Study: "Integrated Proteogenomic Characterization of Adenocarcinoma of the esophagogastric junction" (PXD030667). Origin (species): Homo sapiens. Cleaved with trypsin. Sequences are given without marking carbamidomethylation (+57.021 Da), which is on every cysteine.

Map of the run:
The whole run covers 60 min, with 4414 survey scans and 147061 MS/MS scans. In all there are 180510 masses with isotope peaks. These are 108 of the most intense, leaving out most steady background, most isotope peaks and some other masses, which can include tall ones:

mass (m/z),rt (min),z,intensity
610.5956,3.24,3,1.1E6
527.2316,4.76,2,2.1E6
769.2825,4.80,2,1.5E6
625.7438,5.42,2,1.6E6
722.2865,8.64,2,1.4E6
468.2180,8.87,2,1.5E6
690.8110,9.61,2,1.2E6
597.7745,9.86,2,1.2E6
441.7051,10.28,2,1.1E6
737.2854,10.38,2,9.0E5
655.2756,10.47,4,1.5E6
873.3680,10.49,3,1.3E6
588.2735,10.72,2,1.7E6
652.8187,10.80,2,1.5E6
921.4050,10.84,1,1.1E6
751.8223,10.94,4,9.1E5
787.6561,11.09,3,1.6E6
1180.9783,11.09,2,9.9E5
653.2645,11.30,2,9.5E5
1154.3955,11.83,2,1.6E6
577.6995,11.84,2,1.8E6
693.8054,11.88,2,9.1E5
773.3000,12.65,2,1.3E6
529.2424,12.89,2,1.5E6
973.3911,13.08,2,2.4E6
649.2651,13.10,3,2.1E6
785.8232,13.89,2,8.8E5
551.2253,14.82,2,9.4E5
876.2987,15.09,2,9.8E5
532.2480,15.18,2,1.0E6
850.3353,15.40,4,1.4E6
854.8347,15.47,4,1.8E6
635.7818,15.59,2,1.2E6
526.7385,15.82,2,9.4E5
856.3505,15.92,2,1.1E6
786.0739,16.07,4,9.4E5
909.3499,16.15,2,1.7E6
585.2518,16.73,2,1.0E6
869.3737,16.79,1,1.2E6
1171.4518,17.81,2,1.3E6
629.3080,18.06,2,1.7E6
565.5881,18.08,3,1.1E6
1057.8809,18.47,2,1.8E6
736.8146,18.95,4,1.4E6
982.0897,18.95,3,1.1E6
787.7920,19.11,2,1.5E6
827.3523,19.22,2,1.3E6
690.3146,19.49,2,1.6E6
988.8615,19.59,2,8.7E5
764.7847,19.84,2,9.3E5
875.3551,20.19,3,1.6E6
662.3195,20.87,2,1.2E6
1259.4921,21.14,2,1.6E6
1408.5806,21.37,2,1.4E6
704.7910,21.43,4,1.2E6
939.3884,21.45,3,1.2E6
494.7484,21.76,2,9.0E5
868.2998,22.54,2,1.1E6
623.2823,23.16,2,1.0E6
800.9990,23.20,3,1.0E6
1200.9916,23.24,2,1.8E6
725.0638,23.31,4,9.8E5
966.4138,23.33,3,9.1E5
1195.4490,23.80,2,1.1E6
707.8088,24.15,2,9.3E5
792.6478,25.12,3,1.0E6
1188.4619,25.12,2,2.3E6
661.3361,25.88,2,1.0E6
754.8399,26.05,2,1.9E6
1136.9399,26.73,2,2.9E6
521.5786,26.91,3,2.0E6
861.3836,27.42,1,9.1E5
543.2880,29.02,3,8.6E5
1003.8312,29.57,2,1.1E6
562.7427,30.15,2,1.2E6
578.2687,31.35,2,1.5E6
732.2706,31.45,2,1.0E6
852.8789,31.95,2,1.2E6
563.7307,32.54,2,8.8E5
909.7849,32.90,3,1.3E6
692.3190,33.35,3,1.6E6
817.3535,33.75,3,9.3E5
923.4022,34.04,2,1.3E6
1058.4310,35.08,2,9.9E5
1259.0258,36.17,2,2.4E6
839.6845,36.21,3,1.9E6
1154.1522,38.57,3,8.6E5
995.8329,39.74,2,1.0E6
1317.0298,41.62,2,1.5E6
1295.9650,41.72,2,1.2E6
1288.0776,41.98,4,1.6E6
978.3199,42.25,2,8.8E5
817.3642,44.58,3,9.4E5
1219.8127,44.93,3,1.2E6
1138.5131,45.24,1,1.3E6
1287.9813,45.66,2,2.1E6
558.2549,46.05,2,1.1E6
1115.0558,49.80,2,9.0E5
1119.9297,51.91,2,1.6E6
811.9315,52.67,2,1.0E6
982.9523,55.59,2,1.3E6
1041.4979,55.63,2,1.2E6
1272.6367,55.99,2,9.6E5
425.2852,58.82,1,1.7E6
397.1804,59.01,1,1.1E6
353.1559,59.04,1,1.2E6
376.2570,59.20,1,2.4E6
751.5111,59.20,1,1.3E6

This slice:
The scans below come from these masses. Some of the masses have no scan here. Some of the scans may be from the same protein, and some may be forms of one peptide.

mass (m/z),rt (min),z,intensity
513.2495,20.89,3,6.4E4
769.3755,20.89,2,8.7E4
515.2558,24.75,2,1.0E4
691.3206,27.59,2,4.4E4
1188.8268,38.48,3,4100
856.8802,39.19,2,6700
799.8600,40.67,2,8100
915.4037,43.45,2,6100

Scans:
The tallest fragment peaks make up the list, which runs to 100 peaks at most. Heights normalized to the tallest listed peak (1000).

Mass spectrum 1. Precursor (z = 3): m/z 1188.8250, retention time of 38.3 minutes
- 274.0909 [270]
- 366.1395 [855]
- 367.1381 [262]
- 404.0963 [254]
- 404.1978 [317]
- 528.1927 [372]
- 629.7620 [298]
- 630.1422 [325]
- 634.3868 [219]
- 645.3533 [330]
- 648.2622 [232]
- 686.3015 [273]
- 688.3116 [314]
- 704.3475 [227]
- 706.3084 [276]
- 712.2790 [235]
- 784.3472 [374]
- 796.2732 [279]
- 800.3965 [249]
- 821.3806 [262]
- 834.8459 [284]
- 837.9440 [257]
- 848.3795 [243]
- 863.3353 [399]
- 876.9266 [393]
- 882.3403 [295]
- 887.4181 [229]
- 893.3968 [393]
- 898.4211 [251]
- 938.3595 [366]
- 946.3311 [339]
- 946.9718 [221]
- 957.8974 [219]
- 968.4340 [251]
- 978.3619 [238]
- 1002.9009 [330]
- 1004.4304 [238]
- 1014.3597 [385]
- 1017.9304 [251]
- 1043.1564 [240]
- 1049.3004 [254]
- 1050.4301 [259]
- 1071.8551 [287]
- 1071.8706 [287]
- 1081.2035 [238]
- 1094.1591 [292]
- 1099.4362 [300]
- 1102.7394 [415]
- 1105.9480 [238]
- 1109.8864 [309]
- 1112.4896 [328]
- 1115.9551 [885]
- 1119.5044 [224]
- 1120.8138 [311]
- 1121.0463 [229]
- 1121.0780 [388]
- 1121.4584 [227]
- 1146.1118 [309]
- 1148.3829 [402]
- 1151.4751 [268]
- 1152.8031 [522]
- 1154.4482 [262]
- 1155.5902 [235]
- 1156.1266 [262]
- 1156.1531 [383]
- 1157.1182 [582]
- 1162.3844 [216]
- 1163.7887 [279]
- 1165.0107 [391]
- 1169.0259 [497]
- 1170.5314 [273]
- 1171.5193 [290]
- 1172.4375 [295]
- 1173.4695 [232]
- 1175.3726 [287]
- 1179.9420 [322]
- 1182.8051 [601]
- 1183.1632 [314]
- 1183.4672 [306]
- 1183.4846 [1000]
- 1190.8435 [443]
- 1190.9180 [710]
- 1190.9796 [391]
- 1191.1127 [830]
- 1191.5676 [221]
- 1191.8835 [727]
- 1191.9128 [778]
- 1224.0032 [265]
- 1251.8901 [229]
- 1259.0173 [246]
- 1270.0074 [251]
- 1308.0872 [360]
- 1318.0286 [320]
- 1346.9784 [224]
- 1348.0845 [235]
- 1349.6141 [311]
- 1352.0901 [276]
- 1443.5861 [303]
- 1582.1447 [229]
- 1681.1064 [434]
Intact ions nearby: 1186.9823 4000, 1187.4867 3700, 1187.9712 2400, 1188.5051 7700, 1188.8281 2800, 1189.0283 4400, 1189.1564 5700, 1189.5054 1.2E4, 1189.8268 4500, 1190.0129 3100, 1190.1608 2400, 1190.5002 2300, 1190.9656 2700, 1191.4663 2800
Peptide: SALMDESEDSGVIPGS[Phospho]HSENALHASEEEEGEGGK (very weak); SALMDESEDSGVIPGSHS[Phospho]ENALHASEEEEGEGGK (very weak)
Positional isomers that this scan does not fully resolve.
From: Serine/threonine-protein kinase D2 (PRKD2, Q9BZL6), if the peptide is right
Marked peaks (first sequence):
mz,ion
629.7620,y12++
686.3015,y13++
834.8459,y16-NH3++
863.3353,b8
978.3619,b9
1050.4301,y10
1115.9551,y21++
1121.4584,y11
1156.1531,prec-H3PO4+++
1182.8051,prec-H2O+++
1183.1632,prec-NH3+++

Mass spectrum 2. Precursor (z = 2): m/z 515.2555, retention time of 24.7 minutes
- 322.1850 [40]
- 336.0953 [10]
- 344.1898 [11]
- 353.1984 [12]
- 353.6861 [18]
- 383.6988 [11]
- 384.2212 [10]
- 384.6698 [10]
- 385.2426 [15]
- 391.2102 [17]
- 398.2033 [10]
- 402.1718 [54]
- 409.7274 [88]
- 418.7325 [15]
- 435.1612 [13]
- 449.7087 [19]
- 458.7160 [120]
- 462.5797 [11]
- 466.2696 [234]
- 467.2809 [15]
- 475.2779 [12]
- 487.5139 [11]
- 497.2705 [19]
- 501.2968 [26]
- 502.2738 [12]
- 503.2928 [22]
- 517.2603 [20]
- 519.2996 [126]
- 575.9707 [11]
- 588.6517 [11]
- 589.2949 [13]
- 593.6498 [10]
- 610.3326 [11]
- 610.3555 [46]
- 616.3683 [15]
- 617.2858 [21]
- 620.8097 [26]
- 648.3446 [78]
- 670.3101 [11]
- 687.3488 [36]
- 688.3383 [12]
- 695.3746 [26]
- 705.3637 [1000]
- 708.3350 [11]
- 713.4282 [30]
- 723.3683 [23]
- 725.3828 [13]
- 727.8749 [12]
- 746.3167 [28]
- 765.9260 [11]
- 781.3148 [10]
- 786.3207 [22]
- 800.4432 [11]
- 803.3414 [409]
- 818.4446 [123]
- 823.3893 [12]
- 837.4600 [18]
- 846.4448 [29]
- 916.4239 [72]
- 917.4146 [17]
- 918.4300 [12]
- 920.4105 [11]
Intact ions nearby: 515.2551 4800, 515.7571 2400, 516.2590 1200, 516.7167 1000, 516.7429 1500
Peptide: IIGEKS[Phospho]FR (strong)
From: Serine/threonine-protein kinase D2 (PRKD2, Q9BZL6) (or a close relative)
Marked peaks:
mz,ion
322.1850,y2
391.2102,y3-H3PO4
402.1718,y6++
409.7274,y7-H3PO4++
449.7087,y7-H2O++
458.7160,y7++
466.2696,prec-H3PO4++
519.2996,y4-H3PO4
610.3555,b6-H3PO4
617.2858,y4
648.3446,y5-H3PO4
705.3637,y6-H3PO4
708.3350,b6
746.3167,y5
786.3207,y6-NH3
803.3414,y6
818.4446,y7-H3PO4
916.4239,y7

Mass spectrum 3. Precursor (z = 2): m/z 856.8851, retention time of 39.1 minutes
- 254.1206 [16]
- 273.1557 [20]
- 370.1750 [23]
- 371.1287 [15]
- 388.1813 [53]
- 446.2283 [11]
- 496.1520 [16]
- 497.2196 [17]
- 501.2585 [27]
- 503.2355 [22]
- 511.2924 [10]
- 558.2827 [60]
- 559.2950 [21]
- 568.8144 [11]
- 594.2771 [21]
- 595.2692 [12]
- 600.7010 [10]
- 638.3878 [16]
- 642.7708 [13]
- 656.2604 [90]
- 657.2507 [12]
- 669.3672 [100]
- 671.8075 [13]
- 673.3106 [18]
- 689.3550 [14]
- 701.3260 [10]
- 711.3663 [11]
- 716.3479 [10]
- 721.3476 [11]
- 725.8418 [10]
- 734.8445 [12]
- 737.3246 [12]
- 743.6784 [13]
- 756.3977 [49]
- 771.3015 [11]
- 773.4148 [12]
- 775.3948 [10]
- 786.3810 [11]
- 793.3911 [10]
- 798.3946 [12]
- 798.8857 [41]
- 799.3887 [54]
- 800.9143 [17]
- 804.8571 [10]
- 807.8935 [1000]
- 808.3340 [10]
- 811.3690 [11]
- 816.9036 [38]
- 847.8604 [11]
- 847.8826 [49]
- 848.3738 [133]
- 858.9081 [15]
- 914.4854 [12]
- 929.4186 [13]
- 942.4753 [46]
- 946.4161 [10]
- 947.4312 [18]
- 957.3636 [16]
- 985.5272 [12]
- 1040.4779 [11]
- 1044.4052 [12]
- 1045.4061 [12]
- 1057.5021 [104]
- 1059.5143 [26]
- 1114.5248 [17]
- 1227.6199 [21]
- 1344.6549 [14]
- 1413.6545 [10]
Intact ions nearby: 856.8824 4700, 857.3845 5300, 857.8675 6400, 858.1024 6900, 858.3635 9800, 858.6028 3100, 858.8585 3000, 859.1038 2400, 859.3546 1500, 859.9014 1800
Peptide: NRPTSISWDGLDS[Phospho]GK (very strong)
From: Phosphatidylethanolamine-binding protein 1 (PEBP1, P30086)
Marked peaks:
mz,ion
254.1206,b2-NH3
273.1557,y3-H3PO4
371.1287,y3
388.1813,y4-H3PO4
501.2585,y5-H3PO4
558.2827,y6-H3PO4
656.2604,y6
669.3672,b6
673.3106,y7-H3PO4
734.8445,b14-H3PO4++
756.3977,b7
771.3015,y7
807.8935,prec-H3PO4++
847.8826,prec-H2O++
848.3738,prec-NH3++
914.4854,a8
942.4753,b8
946.4161,y9-H3PO4
957.3636,y8
1040.4779,b9-NH3
1044.4052,y9
1045.4061,y9 isotope
1057.5021,b9
1059.5143,y10-H3PO4
1114.5248,b10
1227.6199,b11
1344.6549,y13-H3PO4

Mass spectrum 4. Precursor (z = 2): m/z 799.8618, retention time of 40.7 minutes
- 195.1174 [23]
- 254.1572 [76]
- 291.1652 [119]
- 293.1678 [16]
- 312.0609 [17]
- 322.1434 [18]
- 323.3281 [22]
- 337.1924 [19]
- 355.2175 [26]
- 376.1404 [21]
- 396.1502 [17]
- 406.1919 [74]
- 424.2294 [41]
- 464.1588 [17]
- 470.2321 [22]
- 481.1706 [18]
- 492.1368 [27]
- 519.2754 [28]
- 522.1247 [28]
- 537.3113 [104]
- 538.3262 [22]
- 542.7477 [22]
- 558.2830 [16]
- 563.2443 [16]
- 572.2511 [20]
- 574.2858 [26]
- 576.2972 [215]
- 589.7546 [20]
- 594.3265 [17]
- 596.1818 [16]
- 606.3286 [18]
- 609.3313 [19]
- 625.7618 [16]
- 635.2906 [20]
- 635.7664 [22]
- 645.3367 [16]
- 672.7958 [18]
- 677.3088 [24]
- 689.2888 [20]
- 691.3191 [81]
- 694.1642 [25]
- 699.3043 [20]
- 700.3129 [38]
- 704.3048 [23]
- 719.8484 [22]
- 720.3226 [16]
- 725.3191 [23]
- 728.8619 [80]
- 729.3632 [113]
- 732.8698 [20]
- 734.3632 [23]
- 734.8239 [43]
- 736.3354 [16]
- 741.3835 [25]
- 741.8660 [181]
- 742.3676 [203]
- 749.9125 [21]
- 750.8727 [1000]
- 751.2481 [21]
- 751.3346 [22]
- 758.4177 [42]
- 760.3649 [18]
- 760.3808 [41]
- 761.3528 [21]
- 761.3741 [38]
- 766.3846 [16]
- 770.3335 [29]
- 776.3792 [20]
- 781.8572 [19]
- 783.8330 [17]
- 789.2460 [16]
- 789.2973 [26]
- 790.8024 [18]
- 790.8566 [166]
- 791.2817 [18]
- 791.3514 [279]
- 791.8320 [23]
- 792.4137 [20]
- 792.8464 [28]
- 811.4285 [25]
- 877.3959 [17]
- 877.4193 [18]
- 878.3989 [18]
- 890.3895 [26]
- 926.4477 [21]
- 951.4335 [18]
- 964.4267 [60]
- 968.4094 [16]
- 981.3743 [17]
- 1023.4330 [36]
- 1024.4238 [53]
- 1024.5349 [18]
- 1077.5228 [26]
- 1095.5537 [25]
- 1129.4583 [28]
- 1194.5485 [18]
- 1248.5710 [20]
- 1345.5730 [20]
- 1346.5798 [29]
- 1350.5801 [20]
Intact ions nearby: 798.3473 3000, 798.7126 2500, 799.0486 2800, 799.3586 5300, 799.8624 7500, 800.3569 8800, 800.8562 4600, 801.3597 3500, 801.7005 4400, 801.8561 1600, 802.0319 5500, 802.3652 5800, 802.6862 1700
Peptide: RPTS[Phospho]ISWDGLDSGK (weak); RPT[Phospho]SISWDGLDSGK (weak)
Positional isomers that this scan does not fully resolve.
From: Phosphatidylethanolamine-binding protein 1 (PEBP1, P30086)
Marked peaks (first sequence):
mz,ion
254.1572,b2
291.1652,y3
337.1924,b3-H2O
406.1919,y4
424.2294,b4-H3PO4
519.2754,y5
537.3113,b5-H3PO4
558.2830,y6-H2O
576.2972,y6
635.2906,b5
689.2888,b12-H2O++
691.3191,y7
704.3048,b6-H2O
750.8727,prec-H3PO4++
790.8566,prec-H2O++
791.3514,prec-NH3++
877.3959,y8
878.3989,y8 isotope
890.3895,b7-H2O
964.4267,y9
1023.4330,b8
1077.5228,y10
1095.5537,b10-H3PO4
1345.5730,y12
1346.5798,y12 isotope

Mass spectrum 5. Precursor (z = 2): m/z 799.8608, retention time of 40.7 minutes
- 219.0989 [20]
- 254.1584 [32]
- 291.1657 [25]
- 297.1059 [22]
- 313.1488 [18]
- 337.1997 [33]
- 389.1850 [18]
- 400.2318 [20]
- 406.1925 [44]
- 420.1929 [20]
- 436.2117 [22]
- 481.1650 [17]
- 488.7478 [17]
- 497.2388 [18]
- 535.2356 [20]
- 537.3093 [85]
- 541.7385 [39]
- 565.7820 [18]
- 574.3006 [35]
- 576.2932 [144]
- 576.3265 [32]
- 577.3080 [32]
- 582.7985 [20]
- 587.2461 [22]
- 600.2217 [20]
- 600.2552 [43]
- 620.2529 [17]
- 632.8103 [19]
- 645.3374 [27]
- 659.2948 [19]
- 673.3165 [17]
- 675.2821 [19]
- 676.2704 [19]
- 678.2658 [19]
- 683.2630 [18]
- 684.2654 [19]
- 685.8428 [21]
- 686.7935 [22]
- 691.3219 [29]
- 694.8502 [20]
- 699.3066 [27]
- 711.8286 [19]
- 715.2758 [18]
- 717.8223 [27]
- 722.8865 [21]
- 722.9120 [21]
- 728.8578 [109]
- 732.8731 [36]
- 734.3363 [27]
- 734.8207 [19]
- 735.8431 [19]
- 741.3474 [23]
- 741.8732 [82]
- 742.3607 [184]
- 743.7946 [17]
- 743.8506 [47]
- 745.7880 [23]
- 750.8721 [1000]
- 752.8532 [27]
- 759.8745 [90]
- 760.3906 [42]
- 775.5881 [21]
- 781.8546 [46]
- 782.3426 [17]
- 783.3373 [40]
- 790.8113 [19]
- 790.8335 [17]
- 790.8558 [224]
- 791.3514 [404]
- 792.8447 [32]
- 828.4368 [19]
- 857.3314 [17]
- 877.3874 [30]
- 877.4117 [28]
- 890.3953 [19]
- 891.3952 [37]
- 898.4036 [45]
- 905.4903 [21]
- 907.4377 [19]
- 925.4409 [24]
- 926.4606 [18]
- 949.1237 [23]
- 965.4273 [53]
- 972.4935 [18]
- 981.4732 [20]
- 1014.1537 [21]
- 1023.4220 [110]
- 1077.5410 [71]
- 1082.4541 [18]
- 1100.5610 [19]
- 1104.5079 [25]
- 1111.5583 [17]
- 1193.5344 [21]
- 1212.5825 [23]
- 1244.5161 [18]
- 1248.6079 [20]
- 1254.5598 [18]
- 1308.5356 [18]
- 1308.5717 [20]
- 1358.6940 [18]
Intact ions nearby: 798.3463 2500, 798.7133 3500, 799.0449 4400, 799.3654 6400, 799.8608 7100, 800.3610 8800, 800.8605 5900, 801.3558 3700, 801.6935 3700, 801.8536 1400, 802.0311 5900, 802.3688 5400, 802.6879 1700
Peptide: RPTS[Phospho]ISWDGLDSGK (weak); RPTSIS[Phospho]WDGLDSGK (weak); RPT[Phospho]SISWDGLDSGK (very weak)
Positional isomers that this scan does not fully resolve.
From: Phosphatidylethanolamine-binding protein 1 (PEBP1, P30086)
Marked peaks (first sequence):
mz,ion
254.1584,b2
291.1657,y3
337.1997,b3-H2O
406.1925,y4
537.3093,b5-H3PO4
576.2932,y6
673.3165,y7-H2O
691.3219,y7
750.8721,prec-H3PO4++
790.8558,prec-H2O++
791.3514,prec-NH3++
877.4117,y8
890.3953,b7-H2O
925.4409,b8-H3PO4
1023.4220,b8
1077.5410,y10
1193.5344,b10
1244.5161,y11
1308.5717,b11

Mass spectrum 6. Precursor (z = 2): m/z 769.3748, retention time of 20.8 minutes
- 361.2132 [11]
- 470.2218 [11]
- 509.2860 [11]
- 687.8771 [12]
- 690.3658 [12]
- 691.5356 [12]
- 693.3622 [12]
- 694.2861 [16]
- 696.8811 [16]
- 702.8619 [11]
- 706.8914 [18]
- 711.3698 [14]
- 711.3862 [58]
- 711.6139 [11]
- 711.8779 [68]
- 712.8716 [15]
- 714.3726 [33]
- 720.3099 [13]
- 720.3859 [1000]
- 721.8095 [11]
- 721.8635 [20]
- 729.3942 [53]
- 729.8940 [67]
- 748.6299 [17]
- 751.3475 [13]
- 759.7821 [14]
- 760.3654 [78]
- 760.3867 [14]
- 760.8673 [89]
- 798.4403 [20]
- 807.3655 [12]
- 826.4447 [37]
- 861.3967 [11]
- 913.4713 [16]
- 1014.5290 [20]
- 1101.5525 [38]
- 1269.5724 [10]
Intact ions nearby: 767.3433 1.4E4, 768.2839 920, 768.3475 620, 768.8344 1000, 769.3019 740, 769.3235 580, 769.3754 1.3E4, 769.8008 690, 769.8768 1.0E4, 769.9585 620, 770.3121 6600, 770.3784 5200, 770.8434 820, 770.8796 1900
Peptide: RLS[Phospho]STSLASGHSVR (strong); RLSS[Phospho]TSLASGHSVR (very weak)
Positional isomers that this scan does not fully resolve.
From: Serine/threonine-protein kinase D2 (PRKD2, Q9BZL6)
Marked peaks (first sequence):
mz,ion
361.2132,y3
694.2861,b6-H2O
720.3859,prec-H3PO4++
760.3654,prec-H2O++
760.8673,prec-NH3++
798.4403,b8-H3PO4
807.3655,b7-H2O
826.4447,y8
913.4713,y9
1014.5290,y10
1101.5525,y11

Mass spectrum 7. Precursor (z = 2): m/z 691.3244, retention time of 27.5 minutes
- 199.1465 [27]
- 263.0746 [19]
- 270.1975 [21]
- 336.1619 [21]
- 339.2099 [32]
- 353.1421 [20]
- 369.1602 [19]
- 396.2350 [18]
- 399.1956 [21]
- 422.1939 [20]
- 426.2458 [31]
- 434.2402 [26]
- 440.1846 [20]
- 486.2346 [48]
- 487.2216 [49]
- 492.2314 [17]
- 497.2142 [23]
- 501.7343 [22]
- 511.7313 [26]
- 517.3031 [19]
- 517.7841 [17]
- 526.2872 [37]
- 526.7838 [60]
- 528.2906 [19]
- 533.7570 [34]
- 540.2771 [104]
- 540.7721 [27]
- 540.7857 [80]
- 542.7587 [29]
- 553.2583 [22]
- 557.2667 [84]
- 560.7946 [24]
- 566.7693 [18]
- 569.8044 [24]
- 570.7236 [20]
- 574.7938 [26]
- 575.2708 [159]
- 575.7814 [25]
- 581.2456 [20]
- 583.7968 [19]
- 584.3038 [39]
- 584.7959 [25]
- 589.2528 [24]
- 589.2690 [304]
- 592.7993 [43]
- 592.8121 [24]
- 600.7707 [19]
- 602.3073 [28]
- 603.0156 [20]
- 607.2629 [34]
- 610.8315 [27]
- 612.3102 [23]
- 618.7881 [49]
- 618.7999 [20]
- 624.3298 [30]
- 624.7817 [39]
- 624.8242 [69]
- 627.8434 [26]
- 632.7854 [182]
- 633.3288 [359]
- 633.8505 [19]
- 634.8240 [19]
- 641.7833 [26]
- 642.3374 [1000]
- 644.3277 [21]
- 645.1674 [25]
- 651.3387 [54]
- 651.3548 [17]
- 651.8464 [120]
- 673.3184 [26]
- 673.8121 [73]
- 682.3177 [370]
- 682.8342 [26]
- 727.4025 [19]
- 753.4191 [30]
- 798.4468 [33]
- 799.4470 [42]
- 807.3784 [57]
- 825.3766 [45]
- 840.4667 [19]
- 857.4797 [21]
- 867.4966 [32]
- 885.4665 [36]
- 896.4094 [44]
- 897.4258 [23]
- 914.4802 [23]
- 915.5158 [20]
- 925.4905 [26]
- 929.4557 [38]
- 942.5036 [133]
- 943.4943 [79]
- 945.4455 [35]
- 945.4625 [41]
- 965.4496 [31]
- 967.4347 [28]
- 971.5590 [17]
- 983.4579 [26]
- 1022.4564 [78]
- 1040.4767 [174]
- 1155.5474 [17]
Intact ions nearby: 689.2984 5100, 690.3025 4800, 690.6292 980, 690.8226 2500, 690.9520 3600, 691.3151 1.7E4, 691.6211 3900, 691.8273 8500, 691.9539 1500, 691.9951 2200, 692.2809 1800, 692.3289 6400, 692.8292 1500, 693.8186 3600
Peptide: RLS[Phospho]STSLASGHSV (strong)
From: Serine/threonine-protein kinase D2 (PRKD2, Q9BZL6)
Marked peaks:
mz,ion
270.1975,b2
339.2099,b3-H3PO4
399.1956,y4
426.2458,b4-H3PO4
486.2346,y5
492.2314,b9++
511.7313,b10-H2O++
540.2771,b11-H3PO4++
557.2667,y6
583.7968,b12-H3PO4++
589.2690,b11++
607.2629,b5-H2O
632.7854,b12++
642.3374,prec-H3PO4++
682.3177,prec-H2O++
727.4025,b7-H3PO4
798.4468,b8-H3PO4
807.3784,b7-H2O
825.3766,b7
885.4665,b9-H3PO4
896.4094,b8
942.5036,b10-H3PO4
945.4625,y10
965.4496,b9-H2O
983.4579,b9
1022.4564,b10-H2O
1040.4767,b10

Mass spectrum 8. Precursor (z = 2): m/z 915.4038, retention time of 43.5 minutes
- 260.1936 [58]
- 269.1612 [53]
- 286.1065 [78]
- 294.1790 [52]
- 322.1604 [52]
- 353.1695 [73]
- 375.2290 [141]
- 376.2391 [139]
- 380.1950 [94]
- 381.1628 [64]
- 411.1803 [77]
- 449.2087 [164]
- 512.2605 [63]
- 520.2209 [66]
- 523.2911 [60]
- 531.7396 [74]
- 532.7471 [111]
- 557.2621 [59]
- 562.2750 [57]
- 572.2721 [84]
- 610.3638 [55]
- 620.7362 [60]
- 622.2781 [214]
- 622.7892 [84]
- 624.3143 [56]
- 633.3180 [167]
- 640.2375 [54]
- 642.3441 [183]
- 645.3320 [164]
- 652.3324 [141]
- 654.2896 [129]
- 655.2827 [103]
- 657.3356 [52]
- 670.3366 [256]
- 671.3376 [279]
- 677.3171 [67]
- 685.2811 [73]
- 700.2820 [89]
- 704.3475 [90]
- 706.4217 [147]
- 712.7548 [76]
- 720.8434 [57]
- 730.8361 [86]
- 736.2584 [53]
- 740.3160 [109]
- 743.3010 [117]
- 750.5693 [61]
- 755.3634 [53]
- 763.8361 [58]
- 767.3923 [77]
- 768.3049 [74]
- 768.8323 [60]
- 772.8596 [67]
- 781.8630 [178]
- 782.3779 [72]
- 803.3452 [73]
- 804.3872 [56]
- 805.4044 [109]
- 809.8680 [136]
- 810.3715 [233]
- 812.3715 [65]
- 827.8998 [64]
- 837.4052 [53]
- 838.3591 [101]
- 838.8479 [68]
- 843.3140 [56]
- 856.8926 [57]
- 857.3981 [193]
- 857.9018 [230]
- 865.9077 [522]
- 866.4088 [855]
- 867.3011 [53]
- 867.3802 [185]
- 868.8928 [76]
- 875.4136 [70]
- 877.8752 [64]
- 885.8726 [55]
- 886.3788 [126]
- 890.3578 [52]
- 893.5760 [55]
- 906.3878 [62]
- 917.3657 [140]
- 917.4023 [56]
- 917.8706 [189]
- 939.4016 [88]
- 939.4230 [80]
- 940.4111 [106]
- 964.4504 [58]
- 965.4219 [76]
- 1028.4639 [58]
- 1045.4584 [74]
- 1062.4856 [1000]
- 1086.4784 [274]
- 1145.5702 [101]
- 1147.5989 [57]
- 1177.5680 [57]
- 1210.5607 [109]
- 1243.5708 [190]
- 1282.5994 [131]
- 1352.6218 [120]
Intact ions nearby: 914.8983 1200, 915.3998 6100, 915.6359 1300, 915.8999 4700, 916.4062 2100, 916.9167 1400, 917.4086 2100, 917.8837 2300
Peptide: LGTSES[Phospho]LPCTAEELSR (weak); LGTS[Phospho]ESLPCTAEELSR (weak); LGT[Phospho]SESLPCTAEELSR (very weak)
Positional isomers that this scan does not fully resolve.
From: Serine/threonine-protein kinase D2 (PRKD2, Q9BZL6)
Marked peaks (first sequence):
mz,ion
375.2290,y3
531.7396,y9++
622.7892,y11-H3PO4++
633.3180,y5
670.3366,b7-H3PO4
704.3475,y6
730.8361,y13-H3PO4++
740.3160,a7
767.3923,b8-H3PO4
768.3049,b7
805.4044,y7
809.8680,y15-H3PO4++
810.3715,y15-H3PO4++ isotope
866.4088,prec-H3PO4++
906.3878,prec-H2O++
965.4219,y8
1028.4639,b10-H3PO4
1045.4584,y9-NH3
1062.4856,y9

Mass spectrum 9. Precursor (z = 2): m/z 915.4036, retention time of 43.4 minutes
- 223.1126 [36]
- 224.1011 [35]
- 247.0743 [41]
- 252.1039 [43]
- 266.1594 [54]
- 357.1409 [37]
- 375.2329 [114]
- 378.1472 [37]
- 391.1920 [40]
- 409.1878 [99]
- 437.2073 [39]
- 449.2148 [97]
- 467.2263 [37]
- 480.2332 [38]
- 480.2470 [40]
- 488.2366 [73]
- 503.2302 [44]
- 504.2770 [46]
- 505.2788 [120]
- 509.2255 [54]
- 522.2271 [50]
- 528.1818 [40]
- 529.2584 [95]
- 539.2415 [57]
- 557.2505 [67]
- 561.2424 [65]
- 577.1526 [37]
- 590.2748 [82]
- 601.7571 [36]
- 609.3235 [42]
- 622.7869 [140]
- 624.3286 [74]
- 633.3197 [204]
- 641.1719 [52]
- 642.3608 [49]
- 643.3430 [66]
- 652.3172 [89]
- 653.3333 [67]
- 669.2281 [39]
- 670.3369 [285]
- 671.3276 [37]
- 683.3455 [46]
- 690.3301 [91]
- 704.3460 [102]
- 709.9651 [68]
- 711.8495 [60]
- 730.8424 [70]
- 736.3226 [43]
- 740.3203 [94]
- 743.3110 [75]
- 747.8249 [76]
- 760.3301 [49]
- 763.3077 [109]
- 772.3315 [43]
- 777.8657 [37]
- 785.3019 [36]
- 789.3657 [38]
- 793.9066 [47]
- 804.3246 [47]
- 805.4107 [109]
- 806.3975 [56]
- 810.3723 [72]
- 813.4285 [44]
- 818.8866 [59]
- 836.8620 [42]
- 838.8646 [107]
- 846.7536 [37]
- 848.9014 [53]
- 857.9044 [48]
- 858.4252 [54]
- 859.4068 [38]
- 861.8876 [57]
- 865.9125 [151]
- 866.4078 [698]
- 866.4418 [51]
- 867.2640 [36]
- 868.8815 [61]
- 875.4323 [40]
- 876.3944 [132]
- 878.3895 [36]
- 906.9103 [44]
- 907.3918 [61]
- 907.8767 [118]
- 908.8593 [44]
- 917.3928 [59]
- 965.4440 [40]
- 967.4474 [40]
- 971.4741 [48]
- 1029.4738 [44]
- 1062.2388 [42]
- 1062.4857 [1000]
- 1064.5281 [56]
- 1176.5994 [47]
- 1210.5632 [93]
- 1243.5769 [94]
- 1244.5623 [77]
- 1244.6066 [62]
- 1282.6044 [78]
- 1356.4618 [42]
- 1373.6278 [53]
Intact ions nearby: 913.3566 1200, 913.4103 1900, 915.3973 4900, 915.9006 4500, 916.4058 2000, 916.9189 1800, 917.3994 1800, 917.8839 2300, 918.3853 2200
Peptide: LGTSES[Phospho]LPCTAEELSR (very strong)
From: Serine/threonine-protein kinase D2 (PRKD2, Q9BZL6)
Marked peaks:
mz,ion
375.2329,y3
488.2366,b5
504.2770,y4
557.2505,b6-H3PO4
633.3197,y5
670.3369,b7-H3PO4
704.3460,y6
730.8424,y13-H3PO4++
736.3226,y12++
805.4107,y7
866.4078,prec-H3PO4++
965.4440,y8
1062.4857,y9
1244.6066,y11-H3PO4
1373.6278,y12-H3PO4

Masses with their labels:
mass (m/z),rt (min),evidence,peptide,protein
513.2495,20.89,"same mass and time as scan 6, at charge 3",RLS[Phospho]STSLASGHSVR (site uncertain),PRKD2
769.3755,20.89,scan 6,RLS[Phospho]STSLASGHSVR (site uncertain),PRKD2
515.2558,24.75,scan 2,IIGEKS[Phospho]FR,PRKD2 (or a close relative)
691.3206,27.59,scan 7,RLS[Phospho]STSLASGHSV,PRKD2
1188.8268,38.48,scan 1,SALMDESEDSGVIPGS[Phospho]HSENALHASEEEEGEGGK (only a guess),"PRKD2, if the peptide is right"
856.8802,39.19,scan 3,NRPTSISWDGLDS[Phospho]GK,PEBP1
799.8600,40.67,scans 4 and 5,RPTS[Phospho]ISWDGLDSGK (site uncertain),PEBP1
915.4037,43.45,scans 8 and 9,LGTSES[Phospho]LPCTAEELSR,PRKD2

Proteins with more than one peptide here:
- Scans 2, 6, 7, 8 and 9: 4 peptides of Serine/threonine-protein kinase D2 (PRKD2, Q9BZL6). These scans cover residues 195-224 and 701-708 of its 878 residues. 1 of the peptides could also come from a close relative. Scan 1 may belong here too.
- Scans 3, 4 and 5: 2 peptides of Phosphatidylethanolamine-binding protein 1 (PEBP1, P30086). These scans cover residues 48-62 of its 187 residues.